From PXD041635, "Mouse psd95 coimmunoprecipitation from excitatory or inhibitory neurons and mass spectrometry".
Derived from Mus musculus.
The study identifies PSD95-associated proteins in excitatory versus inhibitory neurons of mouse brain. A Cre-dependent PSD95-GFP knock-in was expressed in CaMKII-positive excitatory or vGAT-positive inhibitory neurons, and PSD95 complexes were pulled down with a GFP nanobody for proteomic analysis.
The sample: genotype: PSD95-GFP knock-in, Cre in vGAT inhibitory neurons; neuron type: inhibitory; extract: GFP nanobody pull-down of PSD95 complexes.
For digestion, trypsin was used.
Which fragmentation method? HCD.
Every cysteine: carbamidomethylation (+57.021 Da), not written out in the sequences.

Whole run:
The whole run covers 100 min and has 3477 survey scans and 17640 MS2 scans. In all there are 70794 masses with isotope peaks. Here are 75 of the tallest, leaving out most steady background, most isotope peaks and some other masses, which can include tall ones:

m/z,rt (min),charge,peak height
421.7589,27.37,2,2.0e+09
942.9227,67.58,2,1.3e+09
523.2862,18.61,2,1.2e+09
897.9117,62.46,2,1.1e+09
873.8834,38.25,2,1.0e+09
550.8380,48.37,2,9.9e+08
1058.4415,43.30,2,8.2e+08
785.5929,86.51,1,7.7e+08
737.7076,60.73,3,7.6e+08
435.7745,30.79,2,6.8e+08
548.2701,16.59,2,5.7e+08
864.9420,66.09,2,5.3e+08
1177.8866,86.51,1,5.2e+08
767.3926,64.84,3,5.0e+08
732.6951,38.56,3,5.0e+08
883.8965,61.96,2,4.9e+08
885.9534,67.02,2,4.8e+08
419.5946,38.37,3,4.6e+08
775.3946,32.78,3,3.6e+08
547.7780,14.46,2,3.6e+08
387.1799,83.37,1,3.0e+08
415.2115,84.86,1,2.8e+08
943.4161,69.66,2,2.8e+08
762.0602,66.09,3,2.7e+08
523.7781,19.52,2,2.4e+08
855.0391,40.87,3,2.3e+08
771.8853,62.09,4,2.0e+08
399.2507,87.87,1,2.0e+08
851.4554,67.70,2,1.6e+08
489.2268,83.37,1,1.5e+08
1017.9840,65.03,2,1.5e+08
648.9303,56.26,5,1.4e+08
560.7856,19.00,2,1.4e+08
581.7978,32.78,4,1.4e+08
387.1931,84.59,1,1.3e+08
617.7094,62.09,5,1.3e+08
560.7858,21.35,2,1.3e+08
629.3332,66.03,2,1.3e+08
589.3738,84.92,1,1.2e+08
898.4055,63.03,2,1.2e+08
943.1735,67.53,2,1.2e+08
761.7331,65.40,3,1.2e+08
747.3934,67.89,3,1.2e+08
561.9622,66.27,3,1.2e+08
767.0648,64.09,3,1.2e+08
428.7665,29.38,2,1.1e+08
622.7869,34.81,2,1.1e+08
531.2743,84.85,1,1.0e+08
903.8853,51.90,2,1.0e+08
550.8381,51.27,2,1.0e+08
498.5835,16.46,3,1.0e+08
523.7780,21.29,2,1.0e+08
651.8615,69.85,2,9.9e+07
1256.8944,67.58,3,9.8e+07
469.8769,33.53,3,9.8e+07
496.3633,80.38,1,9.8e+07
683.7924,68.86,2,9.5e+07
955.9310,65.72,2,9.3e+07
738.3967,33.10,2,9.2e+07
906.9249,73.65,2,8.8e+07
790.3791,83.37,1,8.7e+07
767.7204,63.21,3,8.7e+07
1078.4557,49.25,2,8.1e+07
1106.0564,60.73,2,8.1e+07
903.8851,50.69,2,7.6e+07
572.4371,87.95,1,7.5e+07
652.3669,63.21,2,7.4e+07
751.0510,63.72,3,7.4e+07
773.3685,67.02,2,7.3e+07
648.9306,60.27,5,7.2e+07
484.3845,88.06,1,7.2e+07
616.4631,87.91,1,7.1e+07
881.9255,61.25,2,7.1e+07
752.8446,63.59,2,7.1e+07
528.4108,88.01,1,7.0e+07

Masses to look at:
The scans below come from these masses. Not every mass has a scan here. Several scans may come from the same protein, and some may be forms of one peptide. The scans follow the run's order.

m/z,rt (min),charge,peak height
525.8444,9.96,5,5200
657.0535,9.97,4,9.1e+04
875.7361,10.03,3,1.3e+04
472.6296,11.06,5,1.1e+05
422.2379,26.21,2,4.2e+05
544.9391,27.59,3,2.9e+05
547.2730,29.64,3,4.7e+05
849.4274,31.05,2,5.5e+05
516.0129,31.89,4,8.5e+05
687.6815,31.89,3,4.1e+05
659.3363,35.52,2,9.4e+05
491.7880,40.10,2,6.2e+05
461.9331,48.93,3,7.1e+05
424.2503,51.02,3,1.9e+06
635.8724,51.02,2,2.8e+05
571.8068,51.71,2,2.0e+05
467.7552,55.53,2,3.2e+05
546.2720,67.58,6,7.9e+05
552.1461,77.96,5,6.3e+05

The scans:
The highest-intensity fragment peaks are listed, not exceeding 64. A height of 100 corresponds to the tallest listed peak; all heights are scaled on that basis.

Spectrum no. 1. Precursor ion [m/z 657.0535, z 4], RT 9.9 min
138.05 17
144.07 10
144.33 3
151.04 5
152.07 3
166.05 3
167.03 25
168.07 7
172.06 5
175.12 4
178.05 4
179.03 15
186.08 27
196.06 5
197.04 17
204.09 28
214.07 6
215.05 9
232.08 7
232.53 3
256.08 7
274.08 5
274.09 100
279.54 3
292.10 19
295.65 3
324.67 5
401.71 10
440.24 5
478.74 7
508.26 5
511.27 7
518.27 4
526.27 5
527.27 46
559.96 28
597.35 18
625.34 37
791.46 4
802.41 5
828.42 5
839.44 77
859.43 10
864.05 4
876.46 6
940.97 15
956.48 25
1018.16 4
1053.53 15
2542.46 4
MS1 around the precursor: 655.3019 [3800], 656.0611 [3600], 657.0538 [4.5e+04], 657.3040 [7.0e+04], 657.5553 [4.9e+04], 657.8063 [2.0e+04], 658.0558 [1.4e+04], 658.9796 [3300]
Peptide matches: {"GRGPGT[+947.3230]VPPGPGHAHQR": "90%"}
Protein: Adhesion G protein-coupled receptor B2 (Adgrb2, Q8CGM1)
Peaks accounted for:
- 175.12: y1
- 440.24: y3
- 511.27: y4
- 324.67: y5^2
- 802.41: y7
- 401.71: y7^2
- 859.43: y8
- 956.48: y9
- 478.74: y9^2
- 1053.53: y10
- 527.27: y10^2
- 526.27: b6
- 625.34: b7
- 876.46: b10
- 508.26: b6-18
- 597.35: a7
- 138.05: ox HexNAc fragment
- 144.07: ox HexNAc fragment
- 168.07: ox HexNAc-2H2O
- 186.08: ox HexNAc-H2O
- 204.09: ox HexNAc
- 274.09: ox NeuAc-H2O
- 292.10: ox NeuAc
- 559.96: Y0^3
- 839.44: Y0^2
- 940.97: Y1^2

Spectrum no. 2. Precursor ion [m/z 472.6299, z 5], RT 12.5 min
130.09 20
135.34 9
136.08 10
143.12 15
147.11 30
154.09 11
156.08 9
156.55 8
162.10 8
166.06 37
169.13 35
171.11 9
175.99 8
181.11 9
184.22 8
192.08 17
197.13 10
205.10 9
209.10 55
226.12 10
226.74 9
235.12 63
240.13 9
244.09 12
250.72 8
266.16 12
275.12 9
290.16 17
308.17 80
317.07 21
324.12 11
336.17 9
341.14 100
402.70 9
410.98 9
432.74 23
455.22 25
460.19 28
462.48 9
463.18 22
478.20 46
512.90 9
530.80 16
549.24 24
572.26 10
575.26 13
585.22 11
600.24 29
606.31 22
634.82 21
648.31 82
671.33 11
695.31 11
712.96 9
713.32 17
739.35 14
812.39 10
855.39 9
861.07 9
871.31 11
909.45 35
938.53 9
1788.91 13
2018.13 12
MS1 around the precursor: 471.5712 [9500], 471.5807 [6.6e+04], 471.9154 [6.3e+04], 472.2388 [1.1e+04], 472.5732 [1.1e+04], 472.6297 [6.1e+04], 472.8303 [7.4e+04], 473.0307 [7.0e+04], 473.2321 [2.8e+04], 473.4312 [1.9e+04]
Peptide matches: none found

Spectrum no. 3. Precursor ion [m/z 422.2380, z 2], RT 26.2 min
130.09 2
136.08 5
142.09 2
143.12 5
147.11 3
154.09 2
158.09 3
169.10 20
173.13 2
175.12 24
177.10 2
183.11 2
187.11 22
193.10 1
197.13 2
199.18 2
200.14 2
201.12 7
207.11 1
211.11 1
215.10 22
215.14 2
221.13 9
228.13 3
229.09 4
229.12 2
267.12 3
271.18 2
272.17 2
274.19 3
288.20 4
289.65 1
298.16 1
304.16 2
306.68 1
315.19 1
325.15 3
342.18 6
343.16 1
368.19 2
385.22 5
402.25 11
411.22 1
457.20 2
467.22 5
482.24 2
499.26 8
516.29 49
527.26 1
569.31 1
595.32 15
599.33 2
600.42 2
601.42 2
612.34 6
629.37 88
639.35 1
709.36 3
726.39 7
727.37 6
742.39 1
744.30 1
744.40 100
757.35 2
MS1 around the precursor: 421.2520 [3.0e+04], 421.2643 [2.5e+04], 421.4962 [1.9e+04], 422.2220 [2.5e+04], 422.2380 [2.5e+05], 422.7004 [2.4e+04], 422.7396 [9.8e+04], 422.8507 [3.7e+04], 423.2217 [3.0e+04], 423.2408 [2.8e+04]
Peptide matches: {"VDLNNIR": "99%"}
Protein: RING finger and SPRY domain-containing protein 1 (Rspry1, Q8BVR6)
Peaks accounted for:
- 175.12: y1
- 288.20: y2
- 402.25: y3
- 516.29: y4
- 629.37: y5
- 315.19: y5^2
- 744.40: y6
- 215.10: b2
- 158.09: y1-17
- 271.18: y2-17
- 385.22: y3-17
- 499.26: y4-17
- 612.34: y5-17
- 306.68: y5-17^2
- 726.39: y6-18
- 727.37: y6-17
- 187.11: a2
- 200.14: internal-LN-28
- 201.12: internal-DL-28
- 228.13: internal-LN
- 229.09: internal-NN
- 229.12: internal-DL
- 342.18: internal-LNN
- 343.16: internal-DLN
- 457.20: internal-DLNN

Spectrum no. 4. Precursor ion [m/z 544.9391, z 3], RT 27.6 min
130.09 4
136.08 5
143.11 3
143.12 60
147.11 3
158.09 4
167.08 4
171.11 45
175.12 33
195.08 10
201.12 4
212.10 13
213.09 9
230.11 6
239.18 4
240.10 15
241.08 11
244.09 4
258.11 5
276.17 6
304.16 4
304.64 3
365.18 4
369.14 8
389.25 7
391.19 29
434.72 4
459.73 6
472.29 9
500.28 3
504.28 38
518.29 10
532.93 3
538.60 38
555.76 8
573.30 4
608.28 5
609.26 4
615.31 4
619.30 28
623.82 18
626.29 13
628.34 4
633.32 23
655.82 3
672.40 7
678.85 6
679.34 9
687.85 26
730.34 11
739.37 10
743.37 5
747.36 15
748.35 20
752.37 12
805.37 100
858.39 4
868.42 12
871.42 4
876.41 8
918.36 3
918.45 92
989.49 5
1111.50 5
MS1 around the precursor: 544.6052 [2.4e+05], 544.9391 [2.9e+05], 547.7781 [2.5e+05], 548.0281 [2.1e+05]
Peptide matches: {"QEQTRLEQDLSER at M+1": "99%"}
Protein: E3 ubiquitin-protein ligase LRSAM1 (Lrsam1, Q80ZI6)
Peaks accounted for:
- 175.12: y1
- 304.16: y2
- 391.19: y3
- 504.28: y4
- 619.30: y5
- 747.36: y6
- 876.41: y7
- 989.49: y8
- 573.30: y9^2
- 623.82: y10^2
- 687.85: y11^2
- 752.37: y12^2
- 258.11: b2
- 158.09: y1-17
- 730.34: y6-17
- 365.18: y6-18^2
- 858.39: y7-18
- 615.31: y10-17^2
- 678.85: y11-18^2
- 679.34: y11-17^2
- 743.37: y12-18^2
- 240.10: b2-18
- 241.08: b2-17
- 369.14: b3-17
- 626.29: b5-17
- 739.37: b6-17
- 868.42: b7-17
- 1111.50: b9-17
- 555.76: b9-18^2
- 655.82: b11-18^2
- 230.11: a2
- 538.60: precursor-18^3
- 201.12: internal-LS
- 244.09: internal-QD
- 500.28: internal-TRLE

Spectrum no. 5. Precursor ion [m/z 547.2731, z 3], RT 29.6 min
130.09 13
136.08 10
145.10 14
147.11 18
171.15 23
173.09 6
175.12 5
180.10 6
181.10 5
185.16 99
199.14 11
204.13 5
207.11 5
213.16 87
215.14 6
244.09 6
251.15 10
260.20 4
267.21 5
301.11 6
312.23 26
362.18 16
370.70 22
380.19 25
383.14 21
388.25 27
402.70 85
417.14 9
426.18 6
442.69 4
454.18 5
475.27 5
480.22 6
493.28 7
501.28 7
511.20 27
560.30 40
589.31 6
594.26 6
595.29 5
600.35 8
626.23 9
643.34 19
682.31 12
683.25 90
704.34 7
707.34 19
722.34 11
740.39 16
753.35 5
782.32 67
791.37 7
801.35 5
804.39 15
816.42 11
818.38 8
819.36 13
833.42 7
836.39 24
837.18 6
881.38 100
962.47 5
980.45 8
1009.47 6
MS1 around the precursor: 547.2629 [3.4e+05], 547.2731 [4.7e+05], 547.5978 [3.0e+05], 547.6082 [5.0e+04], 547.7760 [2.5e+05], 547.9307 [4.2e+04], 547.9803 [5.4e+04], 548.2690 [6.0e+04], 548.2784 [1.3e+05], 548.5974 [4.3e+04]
Peptide matches: {"RGVSTVTDAASGTFDR": "90%"}
Protein: BCAS3 microtubule associated cell migration factor (Bcas3, Q8CCN5)
Peaks accounted for:
- 175.12: y1
- 595.29: y5
- 682.31: y6
- 753.35: y7
- 501.28: b5
- 600.35: b6
- 816.42: b8

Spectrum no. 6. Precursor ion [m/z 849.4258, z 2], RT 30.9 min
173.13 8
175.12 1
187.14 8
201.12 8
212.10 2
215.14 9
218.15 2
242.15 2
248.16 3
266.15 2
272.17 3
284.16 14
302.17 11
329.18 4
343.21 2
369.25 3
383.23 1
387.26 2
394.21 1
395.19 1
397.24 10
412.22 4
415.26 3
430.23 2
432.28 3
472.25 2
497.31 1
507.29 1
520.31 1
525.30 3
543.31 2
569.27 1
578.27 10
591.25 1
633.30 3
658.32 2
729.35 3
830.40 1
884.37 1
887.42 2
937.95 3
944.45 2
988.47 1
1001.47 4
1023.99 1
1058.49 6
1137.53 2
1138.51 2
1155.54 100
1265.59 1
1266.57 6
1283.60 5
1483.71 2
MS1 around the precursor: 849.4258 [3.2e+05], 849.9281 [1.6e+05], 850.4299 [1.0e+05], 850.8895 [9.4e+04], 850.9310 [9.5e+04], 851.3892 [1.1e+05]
Peptide matches: {"TLSLQPGGGGTAGEEAPR": "99%"}
Protein: Adhesion G protein-coupled receptor B2 (Adgrb2, Q8CGM1)
Peaks accounted for:
- 175.12: y1
- 272.17: y2
- 343.21: y3
- 472.25: y4
- 658.32: y6
- 729.35: y7
- 830.40: y8
- 887.42: y9
- 944.45: y10
- 1001.47: y11
- 1058.49: y12
- 1155.54: y13
- 578.27: y13^2
- 1283.60: y14
- 1483.71: y16
- 215.14: b2
- 302.17: b3
- 415.26: b4
- 543.31: b5
- 1137.53: y13-18
- 1138.51: y13-17
- 569.27: y13-18^2
- 1265.59: y14-18
- 1266.57: y14-17
- 633.30: y14-18^2
- 284.16: b3-18
- 397.24: b4-18
- 525.30: b5-18
- 187.14: a2
- 387.26: a4
- 173.13: internal-LS-28
- 201.12: internal-LS
- 212.10: internal-PGG
- 242.15: internal-LQ
- 329.18: internal-SLQ

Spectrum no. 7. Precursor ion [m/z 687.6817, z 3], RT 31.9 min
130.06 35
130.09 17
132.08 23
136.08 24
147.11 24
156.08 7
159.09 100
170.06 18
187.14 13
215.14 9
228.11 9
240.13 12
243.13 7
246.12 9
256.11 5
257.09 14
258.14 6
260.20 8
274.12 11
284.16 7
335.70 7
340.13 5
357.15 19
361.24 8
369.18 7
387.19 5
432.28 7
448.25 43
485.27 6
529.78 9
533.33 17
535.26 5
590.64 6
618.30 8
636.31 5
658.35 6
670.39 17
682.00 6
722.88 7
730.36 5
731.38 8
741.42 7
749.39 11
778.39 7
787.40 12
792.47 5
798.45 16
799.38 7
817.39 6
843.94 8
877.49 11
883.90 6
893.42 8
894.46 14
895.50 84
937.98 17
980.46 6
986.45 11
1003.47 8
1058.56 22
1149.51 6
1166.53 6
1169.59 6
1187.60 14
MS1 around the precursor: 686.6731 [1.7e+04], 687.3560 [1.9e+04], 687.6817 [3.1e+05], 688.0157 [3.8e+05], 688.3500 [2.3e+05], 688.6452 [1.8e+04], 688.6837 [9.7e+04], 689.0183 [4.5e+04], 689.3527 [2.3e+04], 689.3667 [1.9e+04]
Peptide matches: {"WSTLEEKEYPGAHTATIK": "99%"}
Protein: Glutamate receptor 2 (Gria2, P23819)
Peaks accounted for:
- 147.11: y1
- 260.20: y2
- 361.24: y3
- 432.28: y4
- 533.33: y5
- 670.39: y6
- 335.70: y6^2
- 741.42: y7
- 798.45: y8
- 895.50: y9
- 448.25: y9^2
- 1058.56: y10
- 529.78: y10^2
- 1187.60: y11
- 658.35: y12^2
- 722.88: y13^2
- 787.40: y14^2
- 843.94: y15^2
- 894.46: y16^2
- 937.98: y17^2
- 274.12: b2
- 1003.47: b8
- 1166.53: b9
- 130.09: y1-17
- 877.49: y9-18
- 1169.59: y11-18
- 778.39: y14-18^2
- 256.11: b2-18
- 357.15: b3-18
- 986.45: b8-17
- 1149.51: b9-17
- 246.12: a2
- 682.00: precursor-17^3
- 187.14: internal-TL-28
- 215.14: internal-TL
- 240.13: internal-EK-18
- 243.13: internal-LE
- 258.14: internal-EK
- 369.18: internal-EEK-18
- 387.19: internal-EEK
- 535.26: internal-PGAHTA
- 136.08: Imm-Y
- 159.09: Imm-W

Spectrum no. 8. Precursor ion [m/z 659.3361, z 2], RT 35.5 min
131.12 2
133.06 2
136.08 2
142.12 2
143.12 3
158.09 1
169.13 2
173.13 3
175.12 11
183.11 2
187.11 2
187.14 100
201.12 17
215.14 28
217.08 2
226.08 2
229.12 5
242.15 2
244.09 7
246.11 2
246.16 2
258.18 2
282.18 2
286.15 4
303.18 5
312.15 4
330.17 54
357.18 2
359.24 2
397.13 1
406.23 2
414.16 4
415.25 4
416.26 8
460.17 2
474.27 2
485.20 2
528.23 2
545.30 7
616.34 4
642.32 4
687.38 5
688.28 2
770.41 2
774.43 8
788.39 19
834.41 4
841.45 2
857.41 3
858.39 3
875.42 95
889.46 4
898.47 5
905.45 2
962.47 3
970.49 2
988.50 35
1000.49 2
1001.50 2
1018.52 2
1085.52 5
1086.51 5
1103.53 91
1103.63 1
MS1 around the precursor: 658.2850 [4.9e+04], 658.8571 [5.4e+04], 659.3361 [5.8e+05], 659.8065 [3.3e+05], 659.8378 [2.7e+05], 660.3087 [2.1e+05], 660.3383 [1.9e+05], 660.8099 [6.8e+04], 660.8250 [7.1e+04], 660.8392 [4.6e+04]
Peptide matches: {"TLDISENEIQR": "99%"}
Protein: E3 ubiquitin-protein ligase LRSAM1 (Lrsam1, Q80ZI6)
Peaks accounted for:
- 175.12: y1
- 303.18: y2
- 416.26: y3
- 545.30: y4
- 788.39: y6
- 875.42: y7
- 988.50: y8
- 1103.53: y9
- 215.14: b2
- 330.17: b3
- 158.09: y1-17
- 286.15: y2-17
- 642.32: y5-17
- 857.41: y7-18
- 858.39: y7-17
- 970.49: y8-18
- 1085.52: y9-18
- 1086.51: y9-17
- 312.15: b3-18
- 187.14: a2
- 173.13: internal-IS-28
- 183.11: internal-IS-18
- 201.12: internal-IS
- 217.08: internal-SE
- 226.08: internal-EN-18
- 229.12: internal-LD
- 242.15: internal-IQ
- 244.09: internal-EN
- 357.18: internal-NEI
- 460.17: internal-SENE

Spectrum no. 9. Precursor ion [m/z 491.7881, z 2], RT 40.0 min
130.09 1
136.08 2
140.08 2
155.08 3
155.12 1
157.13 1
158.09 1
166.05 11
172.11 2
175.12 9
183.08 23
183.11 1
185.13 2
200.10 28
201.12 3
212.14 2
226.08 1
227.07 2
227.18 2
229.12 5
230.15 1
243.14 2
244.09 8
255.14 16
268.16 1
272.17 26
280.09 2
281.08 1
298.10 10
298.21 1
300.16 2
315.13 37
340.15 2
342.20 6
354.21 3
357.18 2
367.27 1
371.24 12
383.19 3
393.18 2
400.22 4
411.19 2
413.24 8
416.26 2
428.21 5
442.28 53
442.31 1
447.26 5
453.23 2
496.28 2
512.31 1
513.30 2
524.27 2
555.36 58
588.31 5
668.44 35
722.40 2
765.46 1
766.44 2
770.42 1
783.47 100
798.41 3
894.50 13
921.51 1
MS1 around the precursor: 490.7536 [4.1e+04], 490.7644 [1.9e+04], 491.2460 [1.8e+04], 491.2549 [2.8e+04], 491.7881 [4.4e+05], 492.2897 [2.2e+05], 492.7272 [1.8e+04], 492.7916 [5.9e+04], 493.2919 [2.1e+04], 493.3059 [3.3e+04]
Peptide matches: {"AQDLLAVPR": "99%"}
Protein: E3 ubiquitin-protein ligase LRSAM1 (Lrsam1, Q80ZI6)
Peaks accounted for:
- 175.12: y1
- 272.17: y2
- 371.24: y3
- 442.28: y4
- 555.36: y5
- 668.44: y6
- 783.47: y7
- 200.10: b2
- 315.13: b3
- 428.21: b4
- 158.09: y1-17
- 255.14: y2-17
- 354.21: y3-17
- 765.46: y7-18
- 766.44: y7-17
- 894.50: y8-17
- 447.26: y8-18^2
- 183.08: b2-17
- 298.10: b3-17
- 411.19: b4-17
- 524.27: b5-17
- 172.11: a2
- 400.22: a4
- 157.13: internal-LA-28
- 185.13: internal-LA
- 201.12: internal-DL-28
- 227.18: internal-LL
- 229.12: internal-DL
- 244.09: internal-QD
- 268.16: internal-AVP
- 298.21: internal-LLA
- 342.20: internal-DLL
- 357.18: internal-QDL
- 413.24: internal-DLLA

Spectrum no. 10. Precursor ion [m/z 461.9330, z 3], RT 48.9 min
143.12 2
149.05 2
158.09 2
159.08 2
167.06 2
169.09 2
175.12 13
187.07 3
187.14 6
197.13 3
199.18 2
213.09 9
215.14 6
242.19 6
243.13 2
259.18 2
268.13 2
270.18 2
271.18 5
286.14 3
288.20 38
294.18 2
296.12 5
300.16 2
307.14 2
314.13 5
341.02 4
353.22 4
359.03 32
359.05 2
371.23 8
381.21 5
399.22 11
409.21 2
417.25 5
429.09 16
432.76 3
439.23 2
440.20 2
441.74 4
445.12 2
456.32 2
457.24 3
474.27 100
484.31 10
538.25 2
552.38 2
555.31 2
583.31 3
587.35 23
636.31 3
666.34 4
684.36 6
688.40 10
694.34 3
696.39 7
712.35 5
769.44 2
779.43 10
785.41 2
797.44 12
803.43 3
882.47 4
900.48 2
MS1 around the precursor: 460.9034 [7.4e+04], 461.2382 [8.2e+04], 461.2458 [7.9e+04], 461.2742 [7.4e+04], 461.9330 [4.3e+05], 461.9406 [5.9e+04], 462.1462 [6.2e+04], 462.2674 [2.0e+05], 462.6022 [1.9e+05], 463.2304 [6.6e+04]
Peptide matches: {"LKELPDTLGELR": "99%"}
Protein: E3 ubiquitin-protein ligase LRSAM1 (Lrsam1, Q80ZI6)
Peaks accounted for:
- 175.12: y1
- 288.20: y2
- 417.25: y3
- 474.27: y4
- 587.35: y5
- 294.18: y5^2
- 688.40: y6
- 803.43: y7
- 900.48: y8
- 242.19: b2
- 371.23: b3
- 484.31: b4
- 696.39: b6
- 797.44: b7
- 399.22: b7^2
- 158.09: y1-17
- 271.18: y2-17
- 457.24: y4-17
- 785.41: y7-18
- 882.47: y8-18
- 441.74: y8-18^2
- 353.22: b3-18
- 779.43: b7-18
- 456.32: a4
- 769.44: a7
- 159.08: internal-GE-28
- 187.07: internal-GE
- 187.14: internal-TL-28
- 197.13: internal-TL-18
- 213.09: internal-PD
- 215.14: internal-TL
- 243.13: internal-EL
- 296.12: internal-PDT-18
- 300.16: internal-LGE
- 314.13: internal-PDT

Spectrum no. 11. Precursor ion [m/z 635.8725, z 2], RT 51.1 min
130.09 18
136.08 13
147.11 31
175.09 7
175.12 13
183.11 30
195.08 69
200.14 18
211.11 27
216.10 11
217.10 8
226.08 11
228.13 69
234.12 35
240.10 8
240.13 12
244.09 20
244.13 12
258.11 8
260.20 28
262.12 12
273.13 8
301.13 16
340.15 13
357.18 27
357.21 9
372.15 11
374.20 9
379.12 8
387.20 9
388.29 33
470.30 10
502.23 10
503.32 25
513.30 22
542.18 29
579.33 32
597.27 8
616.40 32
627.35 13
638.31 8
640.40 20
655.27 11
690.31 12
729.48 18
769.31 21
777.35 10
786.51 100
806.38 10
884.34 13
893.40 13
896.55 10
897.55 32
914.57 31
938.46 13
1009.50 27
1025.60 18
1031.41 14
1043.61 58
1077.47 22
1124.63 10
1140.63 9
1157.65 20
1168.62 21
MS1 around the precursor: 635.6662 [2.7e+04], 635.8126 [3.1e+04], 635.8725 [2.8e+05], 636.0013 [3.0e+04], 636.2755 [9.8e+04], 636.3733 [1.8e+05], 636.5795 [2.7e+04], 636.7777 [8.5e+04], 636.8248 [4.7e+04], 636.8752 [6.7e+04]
Peptide matches: {"LNEQGLLDKLK": "99%"}
Protein: Glutamate receptor 2 (Gria2, P23819)
Peaks accounted for:
- 147.11: y1
- 260.20: y2
- 388.29: y3
- 503.32: y4
- 616.40: y5
- 729.48: y6
- 786.51: y7
- 914.57: y8
- 1043.61: y9
- 1157.65: y10
- 579.33: y10^2
- 228.13: b2
- 357.18: b3
- 1124.63: b10
- 130.09: y1-17
- 896.55: y8-18
- 897.55: y8-17
- 1025.60: y9-18
- 513.30: y9-18^2
- 1140.63: y10-17
- 211.11: b2-17
- 340.15: b3-17
- 638.31: b6-17
- 200.14: a2
- 627.35: precursor-17^2
- 216.10: internal-NE-28
- 226.08: internal-NE-18
- 240.10: internal-EQ-18
- 244.09: internal-NE
- 244.13: internal-DK
- 258.11: internal-EQ
- 357.21: internal-LDK
- 372.15: internal-NEQ
- 470.30: internal-LLDK

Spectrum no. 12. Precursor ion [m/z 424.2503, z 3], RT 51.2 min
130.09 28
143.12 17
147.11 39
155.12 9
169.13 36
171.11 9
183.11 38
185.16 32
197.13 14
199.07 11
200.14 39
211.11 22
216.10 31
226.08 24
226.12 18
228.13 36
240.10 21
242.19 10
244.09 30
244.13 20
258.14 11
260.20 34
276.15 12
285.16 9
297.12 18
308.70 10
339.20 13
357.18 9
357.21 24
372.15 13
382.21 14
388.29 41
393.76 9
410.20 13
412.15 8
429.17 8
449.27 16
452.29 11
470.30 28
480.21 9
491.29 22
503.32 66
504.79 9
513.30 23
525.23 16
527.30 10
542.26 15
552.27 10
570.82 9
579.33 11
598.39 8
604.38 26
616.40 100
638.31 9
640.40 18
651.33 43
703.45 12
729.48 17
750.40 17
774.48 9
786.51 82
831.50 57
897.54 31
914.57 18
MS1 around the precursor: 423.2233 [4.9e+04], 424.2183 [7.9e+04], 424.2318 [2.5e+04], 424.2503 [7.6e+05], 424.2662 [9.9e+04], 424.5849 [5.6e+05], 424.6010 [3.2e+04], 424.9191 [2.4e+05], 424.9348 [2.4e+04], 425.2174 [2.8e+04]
Same neutral mass as scan 11, at another charge and at about the same time. Recurring here: that scan's y2, y3, y4, y5, y6, y7, y8 and y10^2.
Peptide matches: {"LNEQGLLDKLK": "99%"}
Protein: Glutamate receptor 2 (Gria2, P23819)
Peaks accounted for:
- 147.11: y1
- 260.20: y2
- 388.29: y3
- 503.32: y4
- 616.40: y5
- 308.70: y5^2
- 729.48: y6
- 786.51: y7
- 393.76: y7^2
- 914.57: y8
- 579.33: y10^2
- 228.13: b2
- 357.18: b3
- 542.26: b5
- 130.09: y1-17
- 242.19: y2-18
- 598.39: y5-18
- 897.54: y8-17
- 449.27: y8-17^2
- 513.30: y9-18^2
- 570.82: y10-17^2
- 211.11: b2-17
- 525.23: b5-17
- 638.31: b6-17
- 200.14: a2
- 143.12: internal-GL-28
- 171.11: internal-GL
- 216.10: internal-NE-28
- 226.08: internal-NE-18
- 244.09: internal-NE
- 244.13: internal-DK
- 357.21: internal-LDK
- 372.15: internal-NEQ
- 429.17: internal-NEQG
- 470.30: internal-LLDK
Probable co-eluting peptide: IVNIGAVLSTRK (3+, m/z 424.27): y4 491.29, y5 604.38, y7 774.48, y8 831.50

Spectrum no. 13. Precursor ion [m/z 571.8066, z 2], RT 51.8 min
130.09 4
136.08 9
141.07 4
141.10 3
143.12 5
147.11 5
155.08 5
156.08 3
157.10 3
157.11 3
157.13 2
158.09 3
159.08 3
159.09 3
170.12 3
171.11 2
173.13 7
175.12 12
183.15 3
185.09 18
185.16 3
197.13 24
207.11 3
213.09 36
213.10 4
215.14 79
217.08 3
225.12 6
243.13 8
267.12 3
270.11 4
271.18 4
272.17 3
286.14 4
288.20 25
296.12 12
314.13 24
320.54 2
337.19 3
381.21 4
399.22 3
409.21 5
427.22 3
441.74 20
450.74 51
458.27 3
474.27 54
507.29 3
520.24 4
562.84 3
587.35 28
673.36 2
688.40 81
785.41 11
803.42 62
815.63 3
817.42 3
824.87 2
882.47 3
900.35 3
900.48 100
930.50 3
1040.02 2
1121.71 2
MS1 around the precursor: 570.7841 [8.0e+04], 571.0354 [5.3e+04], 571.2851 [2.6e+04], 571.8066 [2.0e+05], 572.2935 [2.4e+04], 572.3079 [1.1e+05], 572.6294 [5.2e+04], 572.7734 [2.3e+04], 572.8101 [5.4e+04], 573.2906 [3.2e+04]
Against scan 10, the neutral mass is about 241.18 Da lighter. Recurring here: scan 10's y1, y2, y4, y5, y6, y7 and y8. Moved by the same mass: that scan's b4 to 243.13 (b2 here).
Peptide matches: {"ELPDTLGELR": "99%"}
Protein: E3 ubiquitin-protein ligase LRSAM1 (Lrsam1, Q80ZI6)
Peaks accounted for:
- 175.12: y1
- 288.20: y2
- 474.27: y4
- 587.35: y5
- 688.40: y6
- 803.42: y7
- 900.48: y8
- 450.74: y8^2
- 507.29: y9^2
- 243.13: b2
- 157.11: y1-18
- 158.09: y1-17
- 271.18: y2-17
- 785.41: y7-18
- 882.47: y8-18
- 441.74: y8-18^2
- 225.12: b2-18
- 215.14: a2
- 143.12: internal-LG-28
- 171.11: internal-LG
- 185.09: internal-PD-28
- 213.09: internal-PD
- 217.08: internal-DT
- 296.12: internal-PDT-18
- 314.13: internal-PDT
- 427.22: internal-LPDT

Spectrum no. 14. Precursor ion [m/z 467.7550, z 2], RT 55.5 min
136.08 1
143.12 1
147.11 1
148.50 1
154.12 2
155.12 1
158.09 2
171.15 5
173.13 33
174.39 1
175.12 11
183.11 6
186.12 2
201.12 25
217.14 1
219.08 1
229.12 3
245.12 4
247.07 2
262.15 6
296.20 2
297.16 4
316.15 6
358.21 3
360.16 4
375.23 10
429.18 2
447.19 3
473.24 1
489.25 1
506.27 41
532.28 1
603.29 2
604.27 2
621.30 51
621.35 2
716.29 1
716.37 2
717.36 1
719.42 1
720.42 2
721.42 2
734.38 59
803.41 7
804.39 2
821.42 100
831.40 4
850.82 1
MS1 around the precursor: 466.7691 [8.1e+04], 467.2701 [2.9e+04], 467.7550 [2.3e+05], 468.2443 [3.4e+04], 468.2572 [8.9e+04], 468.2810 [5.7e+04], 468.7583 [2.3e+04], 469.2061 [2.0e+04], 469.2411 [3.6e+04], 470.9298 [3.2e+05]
Peptide matches: {"ISLDMLSR": "99%"}
Protein: E3 ubiquitin-protein ligase LRSAM1 (Lrsam1, Q80ZI6)
Peaks accounted for:
- 175.12: y1
- 262.15: y2
- 375.23: y3
- 506.27: y4
- 621.30: y5
- 734.38: y6
- 821.42: y7
- 201.12: b2
- 158.09: y1-17
- 245.12: y2-17
- 358.21: y3-17
- 489.25: y4-17
- 603.29: y5-18
- 604.27: y5-17
- 716.37: y6-18
- 717.36: y6-17
- 803.41: y7-18
- 804.39: y7-17
- 183.11: b2-18
- 296.20: b3-18
- 173.13: a2
- 219.08: internal-DM-28
- 229.12: internal-LD
- 247.07: internal-DM
- 316.15: internal-SLD
- 360.16: internal-LDM
- 447.19: internal-SLDM
- 473.24: internal-LDML

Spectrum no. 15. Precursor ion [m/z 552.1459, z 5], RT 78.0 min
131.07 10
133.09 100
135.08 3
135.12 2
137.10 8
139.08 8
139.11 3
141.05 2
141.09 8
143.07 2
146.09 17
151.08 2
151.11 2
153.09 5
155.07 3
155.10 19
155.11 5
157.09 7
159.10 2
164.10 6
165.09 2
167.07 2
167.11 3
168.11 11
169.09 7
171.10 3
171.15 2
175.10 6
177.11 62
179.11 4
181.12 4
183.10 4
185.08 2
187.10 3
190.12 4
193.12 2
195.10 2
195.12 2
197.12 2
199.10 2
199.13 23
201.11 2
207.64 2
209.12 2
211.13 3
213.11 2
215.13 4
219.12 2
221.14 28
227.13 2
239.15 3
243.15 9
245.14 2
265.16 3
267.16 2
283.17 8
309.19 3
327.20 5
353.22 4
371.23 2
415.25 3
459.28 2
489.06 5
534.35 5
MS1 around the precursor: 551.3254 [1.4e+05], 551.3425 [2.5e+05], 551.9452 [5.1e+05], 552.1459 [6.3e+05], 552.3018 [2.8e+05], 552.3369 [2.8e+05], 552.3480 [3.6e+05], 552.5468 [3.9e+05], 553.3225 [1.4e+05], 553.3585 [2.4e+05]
Peptide matches: no peptide assigned

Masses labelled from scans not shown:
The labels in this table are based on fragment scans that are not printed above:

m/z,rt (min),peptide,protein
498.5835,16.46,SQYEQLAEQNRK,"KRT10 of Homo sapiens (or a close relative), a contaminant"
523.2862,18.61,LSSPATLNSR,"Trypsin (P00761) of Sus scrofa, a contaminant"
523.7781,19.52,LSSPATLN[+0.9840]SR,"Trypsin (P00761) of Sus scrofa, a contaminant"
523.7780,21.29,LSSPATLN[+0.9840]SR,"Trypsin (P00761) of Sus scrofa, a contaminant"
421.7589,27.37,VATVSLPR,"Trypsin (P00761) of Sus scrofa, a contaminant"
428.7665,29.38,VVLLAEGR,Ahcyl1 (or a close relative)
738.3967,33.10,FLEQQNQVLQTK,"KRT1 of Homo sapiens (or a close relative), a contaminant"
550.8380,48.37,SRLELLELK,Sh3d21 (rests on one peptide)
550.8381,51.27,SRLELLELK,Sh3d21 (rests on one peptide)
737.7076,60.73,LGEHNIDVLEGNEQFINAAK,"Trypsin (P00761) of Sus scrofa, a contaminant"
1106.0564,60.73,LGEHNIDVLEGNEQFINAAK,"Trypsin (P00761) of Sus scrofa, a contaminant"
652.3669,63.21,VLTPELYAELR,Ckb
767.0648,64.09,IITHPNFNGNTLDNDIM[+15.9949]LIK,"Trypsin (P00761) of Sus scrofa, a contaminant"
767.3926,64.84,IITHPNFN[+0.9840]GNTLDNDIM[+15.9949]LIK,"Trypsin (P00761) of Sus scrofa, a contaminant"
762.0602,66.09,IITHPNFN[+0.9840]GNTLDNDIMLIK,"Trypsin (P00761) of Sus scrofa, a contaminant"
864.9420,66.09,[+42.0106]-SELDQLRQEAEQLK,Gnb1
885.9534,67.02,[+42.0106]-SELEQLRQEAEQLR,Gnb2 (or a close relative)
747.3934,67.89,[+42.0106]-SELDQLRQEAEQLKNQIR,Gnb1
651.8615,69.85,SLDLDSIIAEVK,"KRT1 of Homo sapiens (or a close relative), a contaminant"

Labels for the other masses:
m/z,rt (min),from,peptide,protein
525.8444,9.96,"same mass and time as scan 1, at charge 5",GRGPGT[+947.3230]VPPGPGHAHQR,Adgrb2
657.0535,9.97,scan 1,GRGPGT[+947.3230]VPPGPGHAHQR,Adgrb2
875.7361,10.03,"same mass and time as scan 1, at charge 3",GRGPGT[+947.3230]VPPGPGHAHQR,Adgrb2
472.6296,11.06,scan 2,not assigned,-
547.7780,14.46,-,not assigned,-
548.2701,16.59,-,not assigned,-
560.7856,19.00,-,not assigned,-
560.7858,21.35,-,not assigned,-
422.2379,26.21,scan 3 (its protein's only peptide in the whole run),VDLNNIR,Rspry1 (rests on one peptide)
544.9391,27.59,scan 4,QEQTRLEQDLSER at M+1,Lrsam1
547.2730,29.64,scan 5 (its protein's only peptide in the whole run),RGVSTVTDAASGTFDR,Bcas3 (rests on one peptide)
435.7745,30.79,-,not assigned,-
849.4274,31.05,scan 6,TLSLQPGGGGTAGEEAPR,Adgrb2
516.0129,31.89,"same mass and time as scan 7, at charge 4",WSTLEEKEYPGAHTATIK,Gria2
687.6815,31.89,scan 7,WSTLEEKEYPGAHTATIK,Gria2
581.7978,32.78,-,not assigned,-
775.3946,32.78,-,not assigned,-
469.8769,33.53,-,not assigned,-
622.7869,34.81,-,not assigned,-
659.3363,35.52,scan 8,TLDISENEIQR,Lrsam1
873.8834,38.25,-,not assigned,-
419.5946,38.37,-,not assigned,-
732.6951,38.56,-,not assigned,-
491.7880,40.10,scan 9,AQDLLAVPR,Lrsam1
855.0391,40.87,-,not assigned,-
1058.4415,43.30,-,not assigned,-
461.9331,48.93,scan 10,LKELPDTLGELR,Lrsam1
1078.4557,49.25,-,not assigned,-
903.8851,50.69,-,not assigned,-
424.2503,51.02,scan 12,LNEQGLLDKLK,Gria2
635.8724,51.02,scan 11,LNEQGLLDKLK,Gria2
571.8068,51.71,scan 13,ELPDTLGELR,Lrsam1
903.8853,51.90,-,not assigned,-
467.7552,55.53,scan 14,ISLDMLSR,Lrsam1
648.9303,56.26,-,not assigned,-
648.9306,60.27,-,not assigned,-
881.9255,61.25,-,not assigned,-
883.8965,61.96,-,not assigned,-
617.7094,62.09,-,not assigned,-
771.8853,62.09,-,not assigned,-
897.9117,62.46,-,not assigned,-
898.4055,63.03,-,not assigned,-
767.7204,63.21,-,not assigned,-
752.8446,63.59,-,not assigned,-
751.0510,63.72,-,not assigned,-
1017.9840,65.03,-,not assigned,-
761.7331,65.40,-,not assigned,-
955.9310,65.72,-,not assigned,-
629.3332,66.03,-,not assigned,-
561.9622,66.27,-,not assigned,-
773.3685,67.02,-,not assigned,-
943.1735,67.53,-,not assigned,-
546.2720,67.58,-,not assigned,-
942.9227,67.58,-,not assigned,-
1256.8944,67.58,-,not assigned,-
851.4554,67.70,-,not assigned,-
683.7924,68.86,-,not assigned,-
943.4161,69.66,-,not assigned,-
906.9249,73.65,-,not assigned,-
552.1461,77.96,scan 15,not assigned,-
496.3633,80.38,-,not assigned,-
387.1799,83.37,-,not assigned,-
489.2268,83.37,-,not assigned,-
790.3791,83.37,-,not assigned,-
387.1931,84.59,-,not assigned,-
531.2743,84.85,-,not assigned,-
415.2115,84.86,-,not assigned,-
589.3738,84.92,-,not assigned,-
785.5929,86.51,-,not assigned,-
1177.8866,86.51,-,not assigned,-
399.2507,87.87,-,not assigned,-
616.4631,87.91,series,"likely a PEG-type polymer or detergent, in a series 44.026 Da apart in neutral mass",-
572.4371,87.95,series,"likely a PEG-type polymer or detergent, in a series 44.026 Da apart in neutral mass",-
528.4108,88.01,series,"likely a PEG-type polymer or detergent, in a series 44.026 Da apart in neutral mass",-
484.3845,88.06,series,"likely a PEG-type polymer or detergent, in a series 44.026 Da apart in neutral mass",-

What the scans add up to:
- Scans 1 and 6: 2 peptides of Adhesion G protein-coupled receptor B2 (Adgrb2, Q8CGM1). These scans cover residues 779-795 and 1352-1369 of its 1561 residues.
- Scans 4, 8, 9, 10, 13 and 14: 6 peptides of E3 ubiquitin-protein ligase LRSAM1 (Lrsam1, Q80ZI6). These scans cover residues 139-150, 154-164, 301-313, 595-602 and 626-634 of its 727 residues.
- Scans 7, 11 and 12: 2 peptides of Glutamate receptor 2 (Gria2, P23819). These scans cover residues 277-294 and 774-784 of its 883 residues.